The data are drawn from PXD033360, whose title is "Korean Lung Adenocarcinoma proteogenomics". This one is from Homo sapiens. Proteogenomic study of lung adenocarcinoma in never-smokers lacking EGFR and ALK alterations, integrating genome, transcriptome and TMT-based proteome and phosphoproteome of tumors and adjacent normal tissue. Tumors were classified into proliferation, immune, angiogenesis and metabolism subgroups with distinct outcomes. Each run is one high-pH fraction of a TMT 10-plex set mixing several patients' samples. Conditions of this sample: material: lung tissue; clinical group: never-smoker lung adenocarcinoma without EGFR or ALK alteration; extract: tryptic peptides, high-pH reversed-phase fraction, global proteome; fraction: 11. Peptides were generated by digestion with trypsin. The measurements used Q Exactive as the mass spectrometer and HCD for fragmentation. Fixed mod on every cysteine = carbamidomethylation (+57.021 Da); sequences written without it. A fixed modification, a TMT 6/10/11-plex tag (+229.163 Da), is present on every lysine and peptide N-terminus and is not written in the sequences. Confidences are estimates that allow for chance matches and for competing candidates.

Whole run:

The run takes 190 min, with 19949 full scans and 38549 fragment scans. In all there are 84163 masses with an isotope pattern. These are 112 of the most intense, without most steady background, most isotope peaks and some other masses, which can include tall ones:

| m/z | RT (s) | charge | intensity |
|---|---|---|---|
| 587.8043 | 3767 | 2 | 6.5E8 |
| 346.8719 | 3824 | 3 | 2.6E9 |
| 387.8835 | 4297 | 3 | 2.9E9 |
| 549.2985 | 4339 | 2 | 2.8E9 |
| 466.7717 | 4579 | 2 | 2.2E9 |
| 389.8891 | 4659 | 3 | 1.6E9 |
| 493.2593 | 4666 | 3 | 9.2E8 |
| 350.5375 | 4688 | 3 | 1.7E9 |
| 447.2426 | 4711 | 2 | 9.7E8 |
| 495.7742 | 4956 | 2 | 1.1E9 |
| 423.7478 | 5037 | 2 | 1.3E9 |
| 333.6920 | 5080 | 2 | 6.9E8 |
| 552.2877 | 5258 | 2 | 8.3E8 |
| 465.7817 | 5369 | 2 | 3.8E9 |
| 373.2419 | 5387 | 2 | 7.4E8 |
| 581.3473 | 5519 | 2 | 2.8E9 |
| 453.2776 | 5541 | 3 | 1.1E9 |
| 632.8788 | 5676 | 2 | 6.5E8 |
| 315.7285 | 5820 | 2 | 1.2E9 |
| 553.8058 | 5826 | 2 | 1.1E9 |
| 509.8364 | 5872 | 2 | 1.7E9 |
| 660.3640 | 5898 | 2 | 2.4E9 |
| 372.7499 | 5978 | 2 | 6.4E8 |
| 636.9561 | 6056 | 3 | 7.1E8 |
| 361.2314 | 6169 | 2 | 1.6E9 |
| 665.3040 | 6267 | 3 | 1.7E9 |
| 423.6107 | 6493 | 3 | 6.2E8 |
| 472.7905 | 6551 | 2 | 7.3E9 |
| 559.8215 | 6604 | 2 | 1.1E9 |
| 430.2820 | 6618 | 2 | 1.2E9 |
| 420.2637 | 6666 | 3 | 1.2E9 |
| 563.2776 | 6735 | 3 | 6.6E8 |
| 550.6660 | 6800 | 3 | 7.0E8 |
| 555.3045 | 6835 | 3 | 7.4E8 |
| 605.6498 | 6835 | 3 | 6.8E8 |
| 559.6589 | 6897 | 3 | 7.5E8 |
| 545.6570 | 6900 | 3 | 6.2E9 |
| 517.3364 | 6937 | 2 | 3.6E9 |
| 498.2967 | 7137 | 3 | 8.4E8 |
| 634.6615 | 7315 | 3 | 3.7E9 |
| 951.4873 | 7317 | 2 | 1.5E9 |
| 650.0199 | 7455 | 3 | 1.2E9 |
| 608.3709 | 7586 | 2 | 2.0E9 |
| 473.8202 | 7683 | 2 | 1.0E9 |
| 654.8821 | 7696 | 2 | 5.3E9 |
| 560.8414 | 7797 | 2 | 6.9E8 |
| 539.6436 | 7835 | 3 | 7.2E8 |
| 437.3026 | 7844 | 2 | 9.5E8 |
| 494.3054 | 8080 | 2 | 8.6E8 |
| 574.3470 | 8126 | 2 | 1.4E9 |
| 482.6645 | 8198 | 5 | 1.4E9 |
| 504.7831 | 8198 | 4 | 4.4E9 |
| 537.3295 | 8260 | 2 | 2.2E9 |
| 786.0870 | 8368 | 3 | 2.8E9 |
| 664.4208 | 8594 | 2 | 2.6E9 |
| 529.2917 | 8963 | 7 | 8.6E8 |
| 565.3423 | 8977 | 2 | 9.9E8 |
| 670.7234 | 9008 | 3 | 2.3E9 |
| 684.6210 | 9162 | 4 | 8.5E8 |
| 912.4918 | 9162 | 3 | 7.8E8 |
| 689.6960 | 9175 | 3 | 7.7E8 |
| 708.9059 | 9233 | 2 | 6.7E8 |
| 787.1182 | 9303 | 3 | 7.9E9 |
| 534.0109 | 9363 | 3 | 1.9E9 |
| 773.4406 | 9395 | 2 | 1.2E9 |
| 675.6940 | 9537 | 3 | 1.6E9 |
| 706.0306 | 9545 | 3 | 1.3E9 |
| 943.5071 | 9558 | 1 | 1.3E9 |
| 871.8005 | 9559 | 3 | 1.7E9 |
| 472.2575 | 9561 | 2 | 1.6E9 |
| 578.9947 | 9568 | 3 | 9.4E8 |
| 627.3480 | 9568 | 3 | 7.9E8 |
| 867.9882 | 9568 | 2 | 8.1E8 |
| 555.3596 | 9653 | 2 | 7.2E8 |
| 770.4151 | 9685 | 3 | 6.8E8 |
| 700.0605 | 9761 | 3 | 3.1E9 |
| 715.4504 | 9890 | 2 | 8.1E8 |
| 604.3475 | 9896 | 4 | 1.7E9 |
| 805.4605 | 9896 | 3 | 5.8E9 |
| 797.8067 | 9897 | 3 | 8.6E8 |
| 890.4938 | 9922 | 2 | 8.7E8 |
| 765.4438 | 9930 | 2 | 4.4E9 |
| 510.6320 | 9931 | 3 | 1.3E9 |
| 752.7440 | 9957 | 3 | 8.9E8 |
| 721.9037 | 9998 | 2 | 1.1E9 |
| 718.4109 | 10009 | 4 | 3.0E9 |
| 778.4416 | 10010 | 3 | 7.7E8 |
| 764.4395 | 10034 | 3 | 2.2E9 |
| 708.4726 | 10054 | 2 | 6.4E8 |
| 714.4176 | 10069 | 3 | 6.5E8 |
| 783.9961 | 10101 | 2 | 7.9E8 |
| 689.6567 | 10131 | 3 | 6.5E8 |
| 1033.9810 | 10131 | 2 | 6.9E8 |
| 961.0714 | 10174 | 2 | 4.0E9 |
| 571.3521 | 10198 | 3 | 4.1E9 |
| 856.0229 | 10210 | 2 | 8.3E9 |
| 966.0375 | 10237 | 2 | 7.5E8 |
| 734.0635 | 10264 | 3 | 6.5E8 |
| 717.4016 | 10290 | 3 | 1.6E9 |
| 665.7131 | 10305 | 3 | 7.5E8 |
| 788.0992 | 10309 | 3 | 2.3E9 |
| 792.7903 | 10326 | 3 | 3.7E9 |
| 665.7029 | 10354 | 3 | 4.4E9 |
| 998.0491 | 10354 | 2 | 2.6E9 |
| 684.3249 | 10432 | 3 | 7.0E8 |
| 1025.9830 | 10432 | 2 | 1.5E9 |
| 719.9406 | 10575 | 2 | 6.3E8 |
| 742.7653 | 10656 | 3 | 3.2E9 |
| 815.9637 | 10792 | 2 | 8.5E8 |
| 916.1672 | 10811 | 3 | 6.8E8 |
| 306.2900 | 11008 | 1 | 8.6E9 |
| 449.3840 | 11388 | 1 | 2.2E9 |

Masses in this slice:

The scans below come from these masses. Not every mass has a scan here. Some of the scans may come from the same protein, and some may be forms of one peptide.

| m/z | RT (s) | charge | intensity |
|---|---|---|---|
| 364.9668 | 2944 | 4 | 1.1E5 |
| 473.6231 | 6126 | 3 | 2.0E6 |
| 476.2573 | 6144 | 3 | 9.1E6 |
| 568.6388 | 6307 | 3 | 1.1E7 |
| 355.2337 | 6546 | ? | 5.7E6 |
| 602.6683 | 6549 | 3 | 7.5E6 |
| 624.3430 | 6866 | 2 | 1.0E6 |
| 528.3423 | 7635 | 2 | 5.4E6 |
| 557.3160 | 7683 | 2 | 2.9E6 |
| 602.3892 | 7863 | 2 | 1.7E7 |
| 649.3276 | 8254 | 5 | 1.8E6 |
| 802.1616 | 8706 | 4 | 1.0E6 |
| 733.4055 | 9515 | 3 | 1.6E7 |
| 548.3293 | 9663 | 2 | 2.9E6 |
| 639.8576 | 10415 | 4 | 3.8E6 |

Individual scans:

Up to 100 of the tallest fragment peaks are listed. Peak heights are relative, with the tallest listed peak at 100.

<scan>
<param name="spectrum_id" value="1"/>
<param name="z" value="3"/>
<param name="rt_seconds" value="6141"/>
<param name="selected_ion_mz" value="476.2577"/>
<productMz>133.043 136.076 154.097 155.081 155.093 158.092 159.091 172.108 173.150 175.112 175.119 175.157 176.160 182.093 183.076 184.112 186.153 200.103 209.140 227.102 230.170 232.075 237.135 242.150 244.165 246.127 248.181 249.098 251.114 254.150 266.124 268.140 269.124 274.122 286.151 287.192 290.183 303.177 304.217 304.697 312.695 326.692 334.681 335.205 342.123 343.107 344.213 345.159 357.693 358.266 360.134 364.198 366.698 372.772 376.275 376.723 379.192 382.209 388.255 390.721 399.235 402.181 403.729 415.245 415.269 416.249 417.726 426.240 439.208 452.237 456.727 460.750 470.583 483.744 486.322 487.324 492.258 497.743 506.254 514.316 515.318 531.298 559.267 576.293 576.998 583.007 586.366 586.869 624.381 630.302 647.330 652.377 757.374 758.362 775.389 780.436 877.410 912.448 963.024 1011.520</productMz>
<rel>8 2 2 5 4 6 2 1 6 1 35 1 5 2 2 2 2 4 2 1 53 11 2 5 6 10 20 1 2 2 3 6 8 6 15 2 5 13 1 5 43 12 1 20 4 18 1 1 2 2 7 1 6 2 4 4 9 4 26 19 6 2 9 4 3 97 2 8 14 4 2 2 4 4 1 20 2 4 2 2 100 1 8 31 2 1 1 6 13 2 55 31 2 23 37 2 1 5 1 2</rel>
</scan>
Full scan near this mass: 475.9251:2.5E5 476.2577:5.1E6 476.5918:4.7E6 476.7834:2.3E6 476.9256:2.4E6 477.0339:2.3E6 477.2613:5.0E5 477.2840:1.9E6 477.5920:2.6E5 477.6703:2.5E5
Peptide: WVHQACLQR
Reliability: 99%
From: E3 ubiquitin-protein ligase MARCHF5 (MARCHF5, Q9NX47)
Fragment matches: 133.04 imm C(cam), 158.09 y1-NH3, 159.09 imm W, 172.11 int(QA-CO), 175.12 y1, 200.10 int(QA), 209.14 int(VH-CO), 230.17 cleaved tag, 232.08 int(AC), 237.14 int(VH), 242.15 int(LQ), 246.13 int(CL-CO), 266.12 int(HQ), 274.12 int(CL), 286.15 y2-NH3, 303.18 y2, 326.69 b3++, 345.16 int(ACL), 360.13 int(QAC), 382.21 b4-NH3++, 388.26 a1, 390.72 b4++, 399.24 y3-NH3, 402.18 int(CLQ), 416.25 b1, 417.73 b5-NH3++, 426.24 b5++, 456.73 y7++, 470.58 parent-NH3+++, 487.32 a2, 497.74 b6-NH3++, 506.25 b6++, 515.32 b2, 559.27 y4-NH3, 576.29 y4, 624.38 a3, 630.30 y5-NH3, 647.33 y5, 652.38 b3, 758.36 y6-NH3, 775.39 y6, 780.44 b4, 912.45 y7

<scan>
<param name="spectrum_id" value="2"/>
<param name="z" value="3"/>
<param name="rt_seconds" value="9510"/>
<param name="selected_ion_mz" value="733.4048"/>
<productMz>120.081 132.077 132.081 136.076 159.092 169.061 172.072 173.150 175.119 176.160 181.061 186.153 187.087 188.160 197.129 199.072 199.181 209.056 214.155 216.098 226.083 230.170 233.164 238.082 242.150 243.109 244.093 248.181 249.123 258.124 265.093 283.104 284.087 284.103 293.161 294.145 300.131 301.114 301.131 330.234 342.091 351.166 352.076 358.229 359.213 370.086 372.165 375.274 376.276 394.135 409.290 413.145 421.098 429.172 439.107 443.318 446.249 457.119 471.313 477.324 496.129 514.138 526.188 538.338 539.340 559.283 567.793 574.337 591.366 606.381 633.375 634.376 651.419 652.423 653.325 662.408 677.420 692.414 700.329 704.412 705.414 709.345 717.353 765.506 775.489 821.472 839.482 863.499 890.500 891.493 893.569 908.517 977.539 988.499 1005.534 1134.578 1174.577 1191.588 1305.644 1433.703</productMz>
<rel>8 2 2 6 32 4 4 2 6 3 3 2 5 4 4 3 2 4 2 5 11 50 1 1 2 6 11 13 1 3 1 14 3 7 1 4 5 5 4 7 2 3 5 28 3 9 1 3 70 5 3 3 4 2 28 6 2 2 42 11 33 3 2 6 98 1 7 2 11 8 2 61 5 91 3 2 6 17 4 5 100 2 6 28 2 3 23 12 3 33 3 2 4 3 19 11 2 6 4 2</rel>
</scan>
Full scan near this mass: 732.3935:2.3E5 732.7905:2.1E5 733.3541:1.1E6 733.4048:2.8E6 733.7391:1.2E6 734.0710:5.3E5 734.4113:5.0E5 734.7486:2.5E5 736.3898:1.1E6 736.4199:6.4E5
Peptide: QLYAWNEGNQIIYK
Reliability: 99%
From: Olfactomedin-like protein 1 (OLFML1, Q6UWY5)
Fragment matches: 136.08 imm Y, 159.09 imm W, 172.07 int(GN), 214.16 int(QI-CO), 216.10 int(NE-CO), 226.08 int(NE-H2O), 230.17 cleaved tag, 242.15 int(QI), 243.11 int(NQ), 244.09 int(NE), 258.12 int(AW), 283.10 int(NEG-H2O), 300.13 int(GNQ), 301.11 int(NEG), 301.13 int(WN), 330.23 a1, 358.23 b1, 372.17 int(AWN), 376.28 y1, 429.17 int(EGNQ), 443.32 a2, 471.31 b2, 539.34 y2, 606.38 a3, 634.38 b3, 652.42 y3, 677.42 a4, 705.41 b4, 765.51 y4, 863.50 a5, 891.49 b5, 893.57 y5, 977.54 a6, 1005.53 b6, 1134.58 b7, 1174.58 b8-NH3, 1305.64 b9, 1433.70 b10

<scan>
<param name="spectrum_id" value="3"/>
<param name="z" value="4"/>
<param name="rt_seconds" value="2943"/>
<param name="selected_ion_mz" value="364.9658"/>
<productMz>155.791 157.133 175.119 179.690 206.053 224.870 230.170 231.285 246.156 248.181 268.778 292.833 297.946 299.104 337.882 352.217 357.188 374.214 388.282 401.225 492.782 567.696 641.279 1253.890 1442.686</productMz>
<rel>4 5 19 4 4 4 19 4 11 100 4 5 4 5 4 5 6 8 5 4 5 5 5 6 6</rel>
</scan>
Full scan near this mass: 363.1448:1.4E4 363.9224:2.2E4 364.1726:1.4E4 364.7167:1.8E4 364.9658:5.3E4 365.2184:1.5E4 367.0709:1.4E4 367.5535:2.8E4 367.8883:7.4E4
Peptide: no reliable match

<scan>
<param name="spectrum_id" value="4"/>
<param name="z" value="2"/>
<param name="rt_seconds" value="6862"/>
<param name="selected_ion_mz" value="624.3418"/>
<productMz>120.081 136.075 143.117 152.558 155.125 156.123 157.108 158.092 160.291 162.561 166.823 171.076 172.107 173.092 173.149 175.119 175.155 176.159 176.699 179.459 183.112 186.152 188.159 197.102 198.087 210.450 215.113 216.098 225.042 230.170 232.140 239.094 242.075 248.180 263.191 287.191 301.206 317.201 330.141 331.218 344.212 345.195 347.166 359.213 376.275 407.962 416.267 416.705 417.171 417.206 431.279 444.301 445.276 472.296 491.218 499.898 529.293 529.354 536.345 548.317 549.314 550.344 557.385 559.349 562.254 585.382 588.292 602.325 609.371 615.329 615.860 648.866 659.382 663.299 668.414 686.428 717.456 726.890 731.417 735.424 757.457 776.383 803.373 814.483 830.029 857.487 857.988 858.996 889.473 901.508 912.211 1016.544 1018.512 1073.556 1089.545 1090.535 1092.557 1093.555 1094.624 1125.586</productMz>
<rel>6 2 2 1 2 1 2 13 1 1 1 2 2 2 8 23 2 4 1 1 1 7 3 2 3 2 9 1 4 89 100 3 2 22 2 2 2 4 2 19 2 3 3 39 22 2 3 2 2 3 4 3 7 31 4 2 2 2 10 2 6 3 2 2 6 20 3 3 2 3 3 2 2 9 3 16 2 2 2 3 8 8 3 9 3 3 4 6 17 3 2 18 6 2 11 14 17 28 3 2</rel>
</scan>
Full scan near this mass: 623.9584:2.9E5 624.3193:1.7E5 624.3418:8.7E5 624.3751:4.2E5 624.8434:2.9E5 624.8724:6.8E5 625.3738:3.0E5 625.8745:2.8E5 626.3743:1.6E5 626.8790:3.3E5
Peptide: ELLTAGSDGR
Reliability: 99%
From: NOP protein chaperone 1 (NOPCHAP1, Q8N5I9)
Fragment matches: 157.11 y1-H2O, 158.09 y1-NH3, 173.09 int(TA), 175.12 y1, 198.09 int(AGS-H2O), 215.11 y2-NH3, 216.10 int(AGS), 230.17 cleaved tag, 232.14 y2, 330.14 y3-NH3, 331.22 a1, 347.17 y3, 359.21 b1, 417.17 y4-NH3, 444.30 a2, 472.30 b2, 491.22 y5, 557.39 a3, 562.25 y6, 585.38 b3, 615.33 parent-H2O++, 663.30 y7, 668.41 b4-H2O, 686.43 b4, 757.46 b5, 776.38 y8, 814.48 b6, 889.47 y9, 901.51 b7, 1016.54 b8, 1073.56 b9

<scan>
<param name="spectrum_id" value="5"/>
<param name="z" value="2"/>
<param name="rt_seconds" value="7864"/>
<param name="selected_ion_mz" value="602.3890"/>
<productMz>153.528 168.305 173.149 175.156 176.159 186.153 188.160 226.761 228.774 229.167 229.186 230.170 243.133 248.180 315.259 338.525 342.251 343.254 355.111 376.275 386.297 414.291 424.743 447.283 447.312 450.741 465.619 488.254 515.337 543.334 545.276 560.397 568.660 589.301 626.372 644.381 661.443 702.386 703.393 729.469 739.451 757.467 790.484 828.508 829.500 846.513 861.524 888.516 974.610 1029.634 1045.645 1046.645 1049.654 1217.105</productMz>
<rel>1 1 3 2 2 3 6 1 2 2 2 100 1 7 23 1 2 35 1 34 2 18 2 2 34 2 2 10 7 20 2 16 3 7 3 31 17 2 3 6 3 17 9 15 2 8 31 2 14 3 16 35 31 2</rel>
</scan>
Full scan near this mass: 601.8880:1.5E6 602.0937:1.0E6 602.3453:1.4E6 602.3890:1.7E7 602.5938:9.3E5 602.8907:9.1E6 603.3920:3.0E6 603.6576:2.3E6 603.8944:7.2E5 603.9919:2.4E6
Peptide: LAETLAK
Reliability: 99%
From: Ran GTPase-activating protein 1 (RANGAP1, P46060)
Fragment matches: 230.17 cleaved tag, 315.26 a1, 343.25 b1, 376.28 y1, 386.30 a2, 414.29 b2, 447.31 y2, 515.34 a3, 543.33 b3, 560.40 y3, 626.37 b4-H2O, 644.38 b4, 661.44 y4, 729.47 a5, 739.45 b5-H2O, 757.47 b5, 790.48 y5, 828.51 b6, 861.52 y6

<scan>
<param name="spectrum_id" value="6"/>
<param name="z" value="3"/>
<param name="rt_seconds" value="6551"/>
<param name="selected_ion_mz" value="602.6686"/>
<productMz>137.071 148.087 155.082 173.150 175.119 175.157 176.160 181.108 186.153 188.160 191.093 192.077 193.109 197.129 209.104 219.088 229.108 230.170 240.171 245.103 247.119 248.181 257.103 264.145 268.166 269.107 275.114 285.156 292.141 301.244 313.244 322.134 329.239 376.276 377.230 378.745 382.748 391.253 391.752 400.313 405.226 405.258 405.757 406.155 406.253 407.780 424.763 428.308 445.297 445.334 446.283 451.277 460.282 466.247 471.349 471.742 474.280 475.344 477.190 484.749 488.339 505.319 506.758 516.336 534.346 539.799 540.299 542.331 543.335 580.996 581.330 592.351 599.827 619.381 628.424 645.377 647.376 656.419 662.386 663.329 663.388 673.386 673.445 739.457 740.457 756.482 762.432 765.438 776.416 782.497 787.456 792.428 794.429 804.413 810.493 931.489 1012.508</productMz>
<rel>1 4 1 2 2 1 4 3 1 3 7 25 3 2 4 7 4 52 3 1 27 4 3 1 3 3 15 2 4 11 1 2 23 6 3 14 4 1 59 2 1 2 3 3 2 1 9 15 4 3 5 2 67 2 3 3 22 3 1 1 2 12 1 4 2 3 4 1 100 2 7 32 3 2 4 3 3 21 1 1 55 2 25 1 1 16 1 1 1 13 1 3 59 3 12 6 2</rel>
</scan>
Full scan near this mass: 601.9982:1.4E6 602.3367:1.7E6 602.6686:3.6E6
Peptide: no reliable match

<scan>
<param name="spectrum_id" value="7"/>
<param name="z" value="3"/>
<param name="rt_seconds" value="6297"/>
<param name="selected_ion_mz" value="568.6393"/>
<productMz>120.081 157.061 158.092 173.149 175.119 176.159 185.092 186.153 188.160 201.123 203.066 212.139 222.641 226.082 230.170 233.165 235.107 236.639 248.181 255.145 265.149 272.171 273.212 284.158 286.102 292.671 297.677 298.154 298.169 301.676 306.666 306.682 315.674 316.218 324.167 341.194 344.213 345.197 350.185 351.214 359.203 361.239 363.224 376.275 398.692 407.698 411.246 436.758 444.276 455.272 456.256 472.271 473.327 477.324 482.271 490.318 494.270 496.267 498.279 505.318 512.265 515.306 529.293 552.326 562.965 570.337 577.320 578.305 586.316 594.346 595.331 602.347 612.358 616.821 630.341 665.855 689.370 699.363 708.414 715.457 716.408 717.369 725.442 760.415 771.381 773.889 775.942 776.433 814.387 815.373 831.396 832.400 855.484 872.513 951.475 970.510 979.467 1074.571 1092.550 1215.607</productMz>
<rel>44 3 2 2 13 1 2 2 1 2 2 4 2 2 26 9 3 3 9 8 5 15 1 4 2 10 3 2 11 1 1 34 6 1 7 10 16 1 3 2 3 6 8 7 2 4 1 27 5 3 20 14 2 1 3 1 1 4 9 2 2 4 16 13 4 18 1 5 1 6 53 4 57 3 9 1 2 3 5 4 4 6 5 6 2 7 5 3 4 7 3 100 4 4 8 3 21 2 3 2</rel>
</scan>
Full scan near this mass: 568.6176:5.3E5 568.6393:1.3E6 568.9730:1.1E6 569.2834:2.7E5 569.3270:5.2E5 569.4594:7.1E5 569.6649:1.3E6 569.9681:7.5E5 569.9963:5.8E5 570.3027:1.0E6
Peptide: NQGTSDFLPSRPR
Reliability: 99%
From: Protein-lysine 6-oxidase (LOX, P28300)
Fragment matches: 120.08 imm F, 158.09 y1-NH3, 175.12 y1, 185.09 int(PS), 203.07 int(SD), 230.17 cleaved tag, 255.15 y2-NH3, 272.17 y2, 297.68 y5-H2O++, 298.17 y5-NH3++, 306.68 y5++, 316.22 a1, 341.19 int(PSR), 344.21 b1, 363.22 y6++, 411.25 y3-NH3, 436.76 y7++, 444.28 a2, 472.27 b2, 494.27 y8++, 498.28 y4-NH3, 512.27 b3-NH3, 515.31 y4, 529.29 b3, 562.97 parent-NH3+++, 594.35 y5-H2O, 595.33 y5-NH3, 602.35 a4, 612.36 y5, 616.82 y11++, 630.34 b4, 699.36 b5-H2O, 708.41 y6-NH3, 717.37 b5, 725.44 y6, 814.39 b6-H2O, 815.37 b6-NH3, 832.40 b6, 855.48 y7-NH3, 872.51 y7, 951.48 a7, 970.51 y8-NH3, 979.47 b7, 1074.57 y9, 1092.55 b8, 1215.61 y11-NH3

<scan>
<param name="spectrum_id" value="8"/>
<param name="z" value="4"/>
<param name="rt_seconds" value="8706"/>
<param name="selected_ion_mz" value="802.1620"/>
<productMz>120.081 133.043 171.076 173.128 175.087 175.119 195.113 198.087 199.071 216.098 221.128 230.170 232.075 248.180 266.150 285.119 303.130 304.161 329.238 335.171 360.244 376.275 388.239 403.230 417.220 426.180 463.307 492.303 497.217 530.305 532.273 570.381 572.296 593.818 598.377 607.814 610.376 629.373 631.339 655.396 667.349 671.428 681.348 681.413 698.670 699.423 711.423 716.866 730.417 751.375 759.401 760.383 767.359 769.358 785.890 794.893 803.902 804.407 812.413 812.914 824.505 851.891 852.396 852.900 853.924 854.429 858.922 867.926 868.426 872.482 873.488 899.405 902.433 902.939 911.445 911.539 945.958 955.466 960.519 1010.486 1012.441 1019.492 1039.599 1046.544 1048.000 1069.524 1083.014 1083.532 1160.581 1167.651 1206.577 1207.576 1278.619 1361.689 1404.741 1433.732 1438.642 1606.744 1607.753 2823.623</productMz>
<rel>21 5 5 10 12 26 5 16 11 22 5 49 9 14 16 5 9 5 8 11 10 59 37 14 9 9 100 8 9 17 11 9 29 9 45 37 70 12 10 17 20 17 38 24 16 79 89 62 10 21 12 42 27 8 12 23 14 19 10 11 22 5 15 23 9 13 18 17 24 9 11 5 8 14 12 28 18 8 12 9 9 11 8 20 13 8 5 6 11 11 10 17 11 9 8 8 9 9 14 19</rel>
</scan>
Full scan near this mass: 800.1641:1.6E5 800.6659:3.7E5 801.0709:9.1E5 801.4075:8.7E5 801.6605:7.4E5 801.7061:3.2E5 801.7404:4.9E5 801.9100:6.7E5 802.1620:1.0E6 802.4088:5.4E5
Peptide: LQREEEEAFASSQSSQGAQSLTFSK at M+2
Reliability: 98%
From: Rab5 GDP/GTP exchange factor (RABGEF1, Q9UJ41)
Fragment matches: 120.08 imm F, 198.09 int(SQ-H2O), 216.10 int(SQ), 230.17 cleaved tag, 285.12 int(SSQ-H2O), 303.13 int(SSQ), 376.28 y1, 463.31 y2, 572.30 b7++, 607.81 b8++, 610.38 y3, 681.35 b9++, 711.42 y4, 716.87 b10++, 751.38 b11-H2O++, 760.38 b11++, 794.89 b12-H2O++, 803.90 b12++, 804.41 b12++ 13C, 824.51 y5, 858.92 b13-H2O++, 867.93 b13++, 868.43 b13++ 13C, 902.43 b14-H2O++, 902.94 b14-NH3++, 911.45 b14++, 911.54 y6, 945.96 b15-H2O++, 1039.60 y7, 1083.01 b18++, 1167.65 y9, 1361.69 b9

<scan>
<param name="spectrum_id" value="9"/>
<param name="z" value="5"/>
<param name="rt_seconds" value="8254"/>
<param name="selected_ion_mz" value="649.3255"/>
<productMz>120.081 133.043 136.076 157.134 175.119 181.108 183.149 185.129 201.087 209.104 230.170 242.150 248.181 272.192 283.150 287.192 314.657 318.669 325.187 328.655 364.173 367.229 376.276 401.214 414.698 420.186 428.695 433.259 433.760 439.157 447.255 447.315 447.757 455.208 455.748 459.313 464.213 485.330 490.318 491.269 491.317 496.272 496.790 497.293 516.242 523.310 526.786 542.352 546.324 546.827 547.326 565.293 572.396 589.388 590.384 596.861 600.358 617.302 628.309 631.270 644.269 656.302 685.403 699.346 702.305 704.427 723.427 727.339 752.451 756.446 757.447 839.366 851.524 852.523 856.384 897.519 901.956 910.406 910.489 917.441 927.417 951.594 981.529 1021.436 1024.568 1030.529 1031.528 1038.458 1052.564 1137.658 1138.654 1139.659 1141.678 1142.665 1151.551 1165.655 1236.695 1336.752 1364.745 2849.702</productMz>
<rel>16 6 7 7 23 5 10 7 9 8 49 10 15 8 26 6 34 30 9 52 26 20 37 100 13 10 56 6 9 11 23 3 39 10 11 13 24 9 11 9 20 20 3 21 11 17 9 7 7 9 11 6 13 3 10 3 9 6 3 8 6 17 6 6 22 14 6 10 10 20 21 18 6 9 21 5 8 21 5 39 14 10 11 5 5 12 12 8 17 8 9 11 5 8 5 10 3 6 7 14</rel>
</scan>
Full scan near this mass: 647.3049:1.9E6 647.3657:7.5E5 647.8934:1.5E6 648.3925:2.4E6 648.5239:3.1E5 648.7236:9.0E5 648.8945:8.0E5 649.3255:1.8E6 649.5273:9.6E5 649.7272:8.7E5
Peptide: HECAEALGAIARPACLAALQAHADDPER
Reliability: 99%
From: Deoxyhypusine hydroxylase (DOHH, Q9BU89)
Fragment matches: 133.04 imm C(cam), 175.12 y1, 230.17 cleaved tag, 242.15 int(ALG), 328.66 b3++, 364.17 b4++, 367.23 b1, 401.21 y3, 420.19 y7++, 428.70 b5++, 439.16 int(HADD), 455.21 b6-H2O++, 464.21 b6++, 496.27 b2, 516.24 y4, 628.31 a3, 631.27 y5, 656.30 b3, 699.35 a4, 702.31 y6, 727.34 b4, 839.37 y7, 856.38 b5, 910.41 y8, 927.42 b6, 1021.44 y9-NH3, 1038.46 y9, 1151.55 y10

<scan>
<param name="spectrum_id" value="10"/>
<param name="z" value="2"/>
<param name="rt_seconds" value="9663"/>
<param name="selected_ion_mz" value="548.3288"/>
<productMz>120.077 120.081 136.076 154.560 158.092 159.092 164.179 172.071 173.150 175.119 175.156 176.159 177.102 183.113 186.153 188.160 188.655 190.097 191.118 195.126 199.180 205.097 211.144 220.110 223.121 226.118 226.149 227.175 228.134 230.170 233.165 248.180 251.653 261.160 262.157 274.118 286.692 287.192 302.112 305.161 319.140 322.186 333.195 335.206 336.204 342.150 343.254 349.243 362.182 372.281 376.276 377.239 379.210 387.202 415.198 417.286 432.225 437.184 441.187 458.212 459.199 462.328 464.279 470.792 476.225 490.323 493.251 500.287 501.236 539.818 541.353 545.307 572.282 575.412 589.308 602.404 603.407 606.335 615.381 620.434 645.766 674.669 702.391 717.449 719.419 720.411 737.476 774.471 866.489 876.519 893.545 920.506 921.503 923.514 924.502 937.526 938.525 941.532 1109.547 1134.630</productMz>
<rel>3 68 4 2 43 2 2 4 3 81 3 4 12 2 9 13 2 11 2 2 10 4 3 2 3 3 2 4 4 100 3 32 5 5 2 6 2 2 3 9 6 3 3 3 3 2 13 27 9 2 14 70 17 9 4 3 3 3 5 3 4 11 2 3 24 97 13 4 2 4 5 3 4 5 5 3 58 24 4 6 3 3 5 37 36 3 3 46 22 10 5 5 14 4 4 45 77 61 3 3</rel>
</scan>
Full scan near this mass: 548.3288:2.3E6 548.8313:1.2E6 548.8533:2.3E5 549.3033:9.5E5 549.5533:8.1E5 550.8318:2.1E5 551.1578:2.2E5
Peptide: FLLNGFR
Reliability: 99%
From: RAF proto-oncogene serine/threonine-protein kinase (RAF1, P04049)
Fragment matches: 120.08 imm F, 158.09 y1-NH3, 172.07 int(NG), 175.12 y1, 177.10 int(GF-CO), 199.18 int(LL-CO), 205.10 int(GF), 227.18 int(LL), 228.13 int(LN), 230.17 cleaved tag, 305.16 y2-NH3, 319.14 int(NGF), 322.19 y2, 349.24 a1, 362.18 y3-NH3, 377.24 b1, 379.21 y3, 432.23 int(LNGF), 462.33 a2, 476.23 y4-NH3, 490.32 b2, 493.25 y4, 539.82 parent-NH3++, 575.41 a3, 589.31 y5-NH3, 603.41 b3, 606.34 y5, 702.39 y6-NH3, 717.45 b4, 719.42 y6, 774.47 b5

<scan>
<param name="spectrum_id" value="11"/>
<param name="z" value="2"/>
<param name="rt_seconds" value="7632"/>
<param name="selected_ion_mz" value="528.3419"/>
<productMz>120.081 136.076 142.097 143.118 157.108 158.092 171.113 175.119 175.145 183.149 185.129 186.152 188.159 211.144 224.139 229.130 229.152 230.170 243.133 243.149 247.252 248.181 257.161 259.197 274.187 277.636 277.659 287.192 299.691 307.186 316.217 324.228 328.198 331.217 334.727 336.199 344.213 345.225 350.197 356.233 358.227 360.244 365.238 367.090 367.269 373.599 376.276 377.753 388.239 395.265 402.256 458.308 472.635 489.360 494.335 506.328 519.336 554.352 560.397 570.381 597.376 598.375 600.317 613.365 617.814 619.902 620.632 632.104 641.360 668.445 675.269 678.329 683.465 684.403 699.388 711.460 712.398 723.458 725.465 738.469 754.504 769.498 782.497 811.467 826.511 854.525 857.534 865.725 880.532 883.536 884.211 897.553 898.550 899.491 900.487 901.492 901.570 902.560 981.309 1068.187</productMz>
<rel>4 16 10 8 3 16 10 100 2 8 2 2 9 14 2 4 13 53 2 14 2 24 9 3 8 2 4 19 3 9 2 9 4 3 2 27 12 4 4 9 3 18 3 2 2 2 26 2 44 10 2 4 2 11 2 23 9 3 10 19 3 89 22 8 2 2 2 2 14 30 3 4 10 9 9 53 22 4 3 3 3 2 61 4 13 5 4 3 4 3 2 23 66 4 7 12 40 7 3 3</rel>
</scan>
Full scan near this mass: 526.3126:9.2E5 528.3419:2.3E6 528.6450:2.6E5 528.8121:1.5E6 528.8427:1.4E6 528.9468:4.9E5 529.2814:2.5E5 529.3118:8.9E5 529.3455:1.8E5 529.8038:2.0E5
Peptide: GTPLLAVR
Reliability: 99%
From: Immunity-related GTPase family Q protein (IRGQ, Q8WZA9)
Fragment matches: 157.11 y1-H2O, 158.09 y1-NH3, 175.12 y1, 230.17 cleaved tag, 257.16 y2-NH3, 259.20 a1, 274.19 y2, 287.19 b1, 324.23 int(PLL), 328.20 y3-NH3, 334.73 y6++, 345.23 y3, 360.24 a2, 388.24 b2, 395.27 int(PLLA), 458.31 y4, 494.34 int(PLLAV), 519.34 parent-H2O++, 570.38 a4, 598.38 b4, 668.45 y6, 683.47 a5, 711.46 b5, 754.50 a6, 769.50 y7, 782.50 b6

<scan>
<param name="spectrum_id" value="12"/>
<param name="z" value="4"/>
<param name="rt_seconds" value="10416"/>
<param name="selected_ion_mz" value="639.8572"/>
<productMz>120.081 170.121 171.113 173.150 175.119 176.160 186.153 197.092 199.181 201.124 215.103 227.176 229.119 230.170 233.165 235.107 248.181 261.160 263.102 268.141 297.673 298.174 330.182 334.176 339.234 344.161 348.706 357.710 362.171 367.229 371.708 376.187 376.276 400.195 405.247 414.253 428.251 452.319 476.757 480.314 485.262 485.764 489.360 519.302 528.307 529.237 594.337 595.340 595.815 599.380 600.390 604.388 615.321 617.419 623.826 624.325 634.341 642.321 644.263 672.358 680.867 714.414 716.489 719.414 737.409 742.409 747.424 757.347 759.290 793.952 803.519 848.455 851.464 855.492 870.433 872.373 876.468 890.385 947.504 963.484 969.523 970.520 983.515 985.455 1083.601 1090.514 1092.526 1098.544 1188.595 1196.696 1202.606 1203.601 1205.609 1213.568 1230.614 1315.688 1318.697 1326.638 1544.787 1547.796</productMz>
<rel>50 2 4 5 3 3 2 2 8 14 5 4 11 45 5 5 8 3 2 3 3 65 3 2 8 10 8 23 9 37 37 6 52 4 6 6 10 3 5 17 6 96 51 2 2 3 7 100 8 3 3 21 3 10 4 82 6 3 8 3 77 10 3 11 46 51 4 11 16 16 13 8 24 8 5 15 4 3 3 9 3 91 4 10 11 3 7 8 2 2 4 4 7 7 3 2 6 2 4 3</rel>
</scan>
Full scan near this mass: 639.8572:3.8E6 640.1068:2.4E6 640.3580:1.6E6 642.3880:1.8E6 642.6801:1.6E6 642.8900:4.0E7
Peptide: HLDFLDILLGARDEDDIK
Reliability: 99%
From: Cytochrome P450 4B1 (CYP4B1, P13584)
Fragment matches: 120.08 imm F, 171.11 int(LG), 199.18 int(IL-CO), 201.12 int(LD-CO), 227.18 int(IL), 229.12 int(LD), 230.17 cleaved tag, 233.17 int(FL-CO), 235.11 int(DF-CO), 261.16 int(FL), 263.10 int(DF), 298.17 b3++, 339.23 a1, 367.23 b1, 371.71 b4++, 376.19 int(LDF), 376.28 y1, 400.20 int(GARD), 428.25 b5++, 452.32 a2, 476.76 b6-H2O++, 480.31 b2, 485.76 b6++, 489.36 y2, 595.34 b3, 595.82 y8++, 604.39 y3, 615.32 y9-H2O++, 624.33 y9++, 672.36 y10-NH3++, 680.87 y10++, 714.41 a4, 719.41 y4, 737.41 y11++, 742.41 b4, 793.95 y12++, 848.46 y5, 851.46 y13++, 855.49 b5, 963.48 y6, 970.52 b6, 1083.60 b7, 1196.70 b8, 1230.61 y9-NH3

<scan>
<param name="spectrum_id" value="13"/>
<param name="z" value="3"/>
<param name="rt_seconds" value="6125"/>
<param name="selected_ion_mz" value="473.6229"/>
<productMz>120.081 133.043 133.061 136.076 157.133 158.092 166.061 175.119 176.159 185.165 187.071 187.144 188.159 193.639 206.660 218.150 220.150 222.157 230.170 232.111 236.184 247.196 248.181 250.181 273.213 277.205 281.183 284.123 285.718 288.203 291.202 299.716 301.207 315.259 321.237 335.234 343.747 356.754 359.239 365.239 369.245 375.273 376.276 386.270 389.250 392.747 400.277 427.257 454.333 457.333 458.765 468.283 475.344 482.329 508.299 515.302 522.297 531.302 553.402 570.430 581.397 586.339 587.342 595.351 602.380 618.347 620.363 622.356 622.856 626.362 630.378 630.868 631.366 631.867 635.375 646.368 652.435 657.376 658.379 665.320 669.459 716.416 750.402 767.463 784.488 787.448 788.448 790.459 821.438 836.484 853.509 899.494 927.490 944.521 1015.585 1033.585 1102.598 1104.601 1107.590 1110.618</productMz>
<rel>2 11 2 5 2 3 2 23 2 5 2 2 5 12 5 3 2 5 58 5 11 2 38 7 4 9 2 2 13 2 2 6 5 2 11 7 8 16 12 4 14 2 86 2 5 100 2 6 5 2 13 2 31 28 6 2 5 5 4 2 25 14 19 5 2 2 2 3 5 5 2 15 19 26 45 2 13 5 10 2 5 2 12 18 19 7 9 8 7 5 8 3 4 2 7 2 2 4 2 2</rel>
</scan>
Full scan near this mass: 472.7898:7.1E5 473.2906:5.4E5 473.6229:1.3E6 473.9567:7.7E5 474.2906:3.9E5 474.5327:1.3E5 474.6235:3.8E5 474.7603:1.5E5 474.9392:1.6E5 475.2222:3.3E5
Peptide: RLVADCVK
Reliability: 99%
From: RAF proto-oncogene serine/threonine-protein kinase (RAF1, P04049)
Fragment matches: 133.04 imm C(cam), 187.07 int(AD), 193.64 b1++, 230.17 cleaved tag, 250.18 b2++, 291.20 b3-NH3++, 299.72 b3++, 335.23 b4++, 376.28 y1, 386.27 b1, 392.75 b5++, 457.33 y2-H2O, 475.34 y2, 482.33 b2-NH3, 508.30 y7-H2O++, 522.30 b7++, 570.43 a3, 581.40 b3-NH3, 618.35 y3-NH3, 635.38 y3, 652.44 b4-NH3, 669.46 b4, 750.40 y4, 767.46 b5-NH3, 784.49 b5, 821.44 y5, 927.49 b6-NH3, 944.52 b6, 1015.59 y7-H2O, 1033.59 y7

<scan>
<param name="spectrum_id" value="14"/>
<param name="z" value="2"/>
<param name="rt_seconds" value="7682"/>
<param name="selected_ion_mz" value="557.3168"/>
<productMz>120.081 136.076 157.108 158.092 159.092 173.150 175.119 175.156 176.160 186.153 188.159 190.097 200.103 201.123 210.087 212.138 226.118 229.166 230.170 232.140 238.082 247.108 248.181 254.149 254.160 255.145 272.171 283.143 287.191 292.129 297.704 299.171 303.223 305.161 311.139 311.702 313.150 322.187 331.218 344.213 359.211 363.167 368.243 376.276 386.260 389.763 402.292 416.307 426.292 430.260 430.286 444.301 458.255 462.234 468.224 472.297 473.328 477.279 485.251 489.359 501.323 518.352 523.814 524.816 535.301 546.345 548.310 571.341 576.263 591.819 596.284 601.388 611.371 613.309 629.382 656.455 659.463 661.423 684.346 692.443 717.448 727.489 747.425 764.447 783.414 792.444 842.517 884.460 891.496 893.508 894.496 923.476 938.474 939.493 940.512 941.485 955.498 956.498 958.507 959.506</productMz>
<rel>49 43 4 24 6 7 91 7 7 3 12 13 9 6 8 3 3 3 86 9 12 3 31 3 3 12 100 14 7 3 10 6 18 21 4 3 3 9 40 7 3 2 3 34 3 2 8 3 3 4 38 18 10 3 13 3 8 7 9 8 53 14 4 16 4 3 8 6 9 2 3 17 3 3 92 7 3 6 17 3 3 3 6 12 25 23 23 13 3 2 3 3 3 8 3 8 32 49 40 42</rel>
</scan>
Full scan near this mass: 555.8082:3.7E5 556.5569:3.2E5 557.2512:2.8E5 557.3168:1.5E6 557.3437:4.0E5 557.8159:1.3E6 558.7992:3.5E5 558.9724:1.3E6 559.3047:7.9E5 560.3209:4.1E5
Peptide: TVAQYFR
Reliability: 99%
From: Protein argonaute-3 (AGO3, Q9H9G7)
Fragment matches: 120.08 imm F, 136.08 imm Y, 157.11 y1-H2O, 158.09 y1-NH3, 175.12 y1, 200.10 int(AQ), 230.17 cleaved tag, 283.14 int(YF-CO), 292.13 int(QY), 299.17 int(VAQ), 303.22 a1, 305.16 y2-NH3, 311.14 int(YF), 322.19 y2, 331.22 b1, 363.17 int(AQY), 402.29 a2, 430.29 b2, 462.23 int(VAQY), 468.22 y3-NH3, 473.33 a3, 485.25 y3, 501.32 b3, 548.31 parent-H2O++, 596.28 y4-NH3, 601.39 a4, 611.37 b4-H2O, 613.31 y4, 629.38 b4, 684.35 y5, 764.45 a5, 783.41 y6, 792.44 b5

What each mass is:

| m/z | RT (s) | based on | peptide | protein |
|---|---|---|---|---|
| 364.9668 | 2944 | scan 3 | no label | - |
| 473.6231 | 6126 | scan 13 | RLVADCVK | RAF1 |
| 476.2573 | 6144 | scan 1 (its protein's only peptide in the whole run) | WVHQACLQR | MARCHF5 (rests on one peptide) |
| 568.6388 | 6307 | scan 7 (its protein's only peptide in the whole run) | NQGTSDFLPSRPR | LOX (rests on one peptide) |
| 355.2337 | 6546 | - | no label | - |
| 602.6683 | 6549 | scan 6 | no label | - |
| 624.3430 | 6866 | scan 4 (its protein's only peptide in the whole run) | ELLTAGSDGR | NOPCHAP1 (rests on one peptide) |
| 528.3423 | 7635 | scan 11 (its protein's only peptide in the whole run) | GTPLLAVR | IRGQ (rests on one peptide) |
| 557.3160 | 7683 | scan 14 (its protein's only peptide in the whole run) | TVAQYFR | AGO3 (rests on one peptide) |
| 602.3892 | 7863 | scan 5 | LAETLAK | RANGAP1 |
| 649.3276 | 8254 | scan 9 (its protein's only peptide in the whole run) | HECAEALGAIARPACLAALQAHADDPER | DOHH (rests on one peptide) |
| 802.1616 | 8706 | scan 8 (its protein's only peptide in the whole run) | LQREEEEAFASSQSSQGAQSLTFSK at M+2 | RABGEF1 (rests on one peptide) |
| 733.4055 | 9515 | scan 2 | QLYAWNEGNQIIYK | OLFML1 |
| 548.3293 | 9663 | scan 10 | FLLNGFR | RAF1 |
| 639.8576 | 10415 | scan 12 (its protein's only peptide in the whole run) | HLDFLDILLGARDEDDIK | CYP4B1 (rests on one peptide) |

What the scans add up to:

- Scans 10 and 13: 2 peptides of RAF proto-oncogene serine/threonine-protein kinase (RAF1, P04049). These scans cover residues 158-164 and 583-590 of its 648 residues.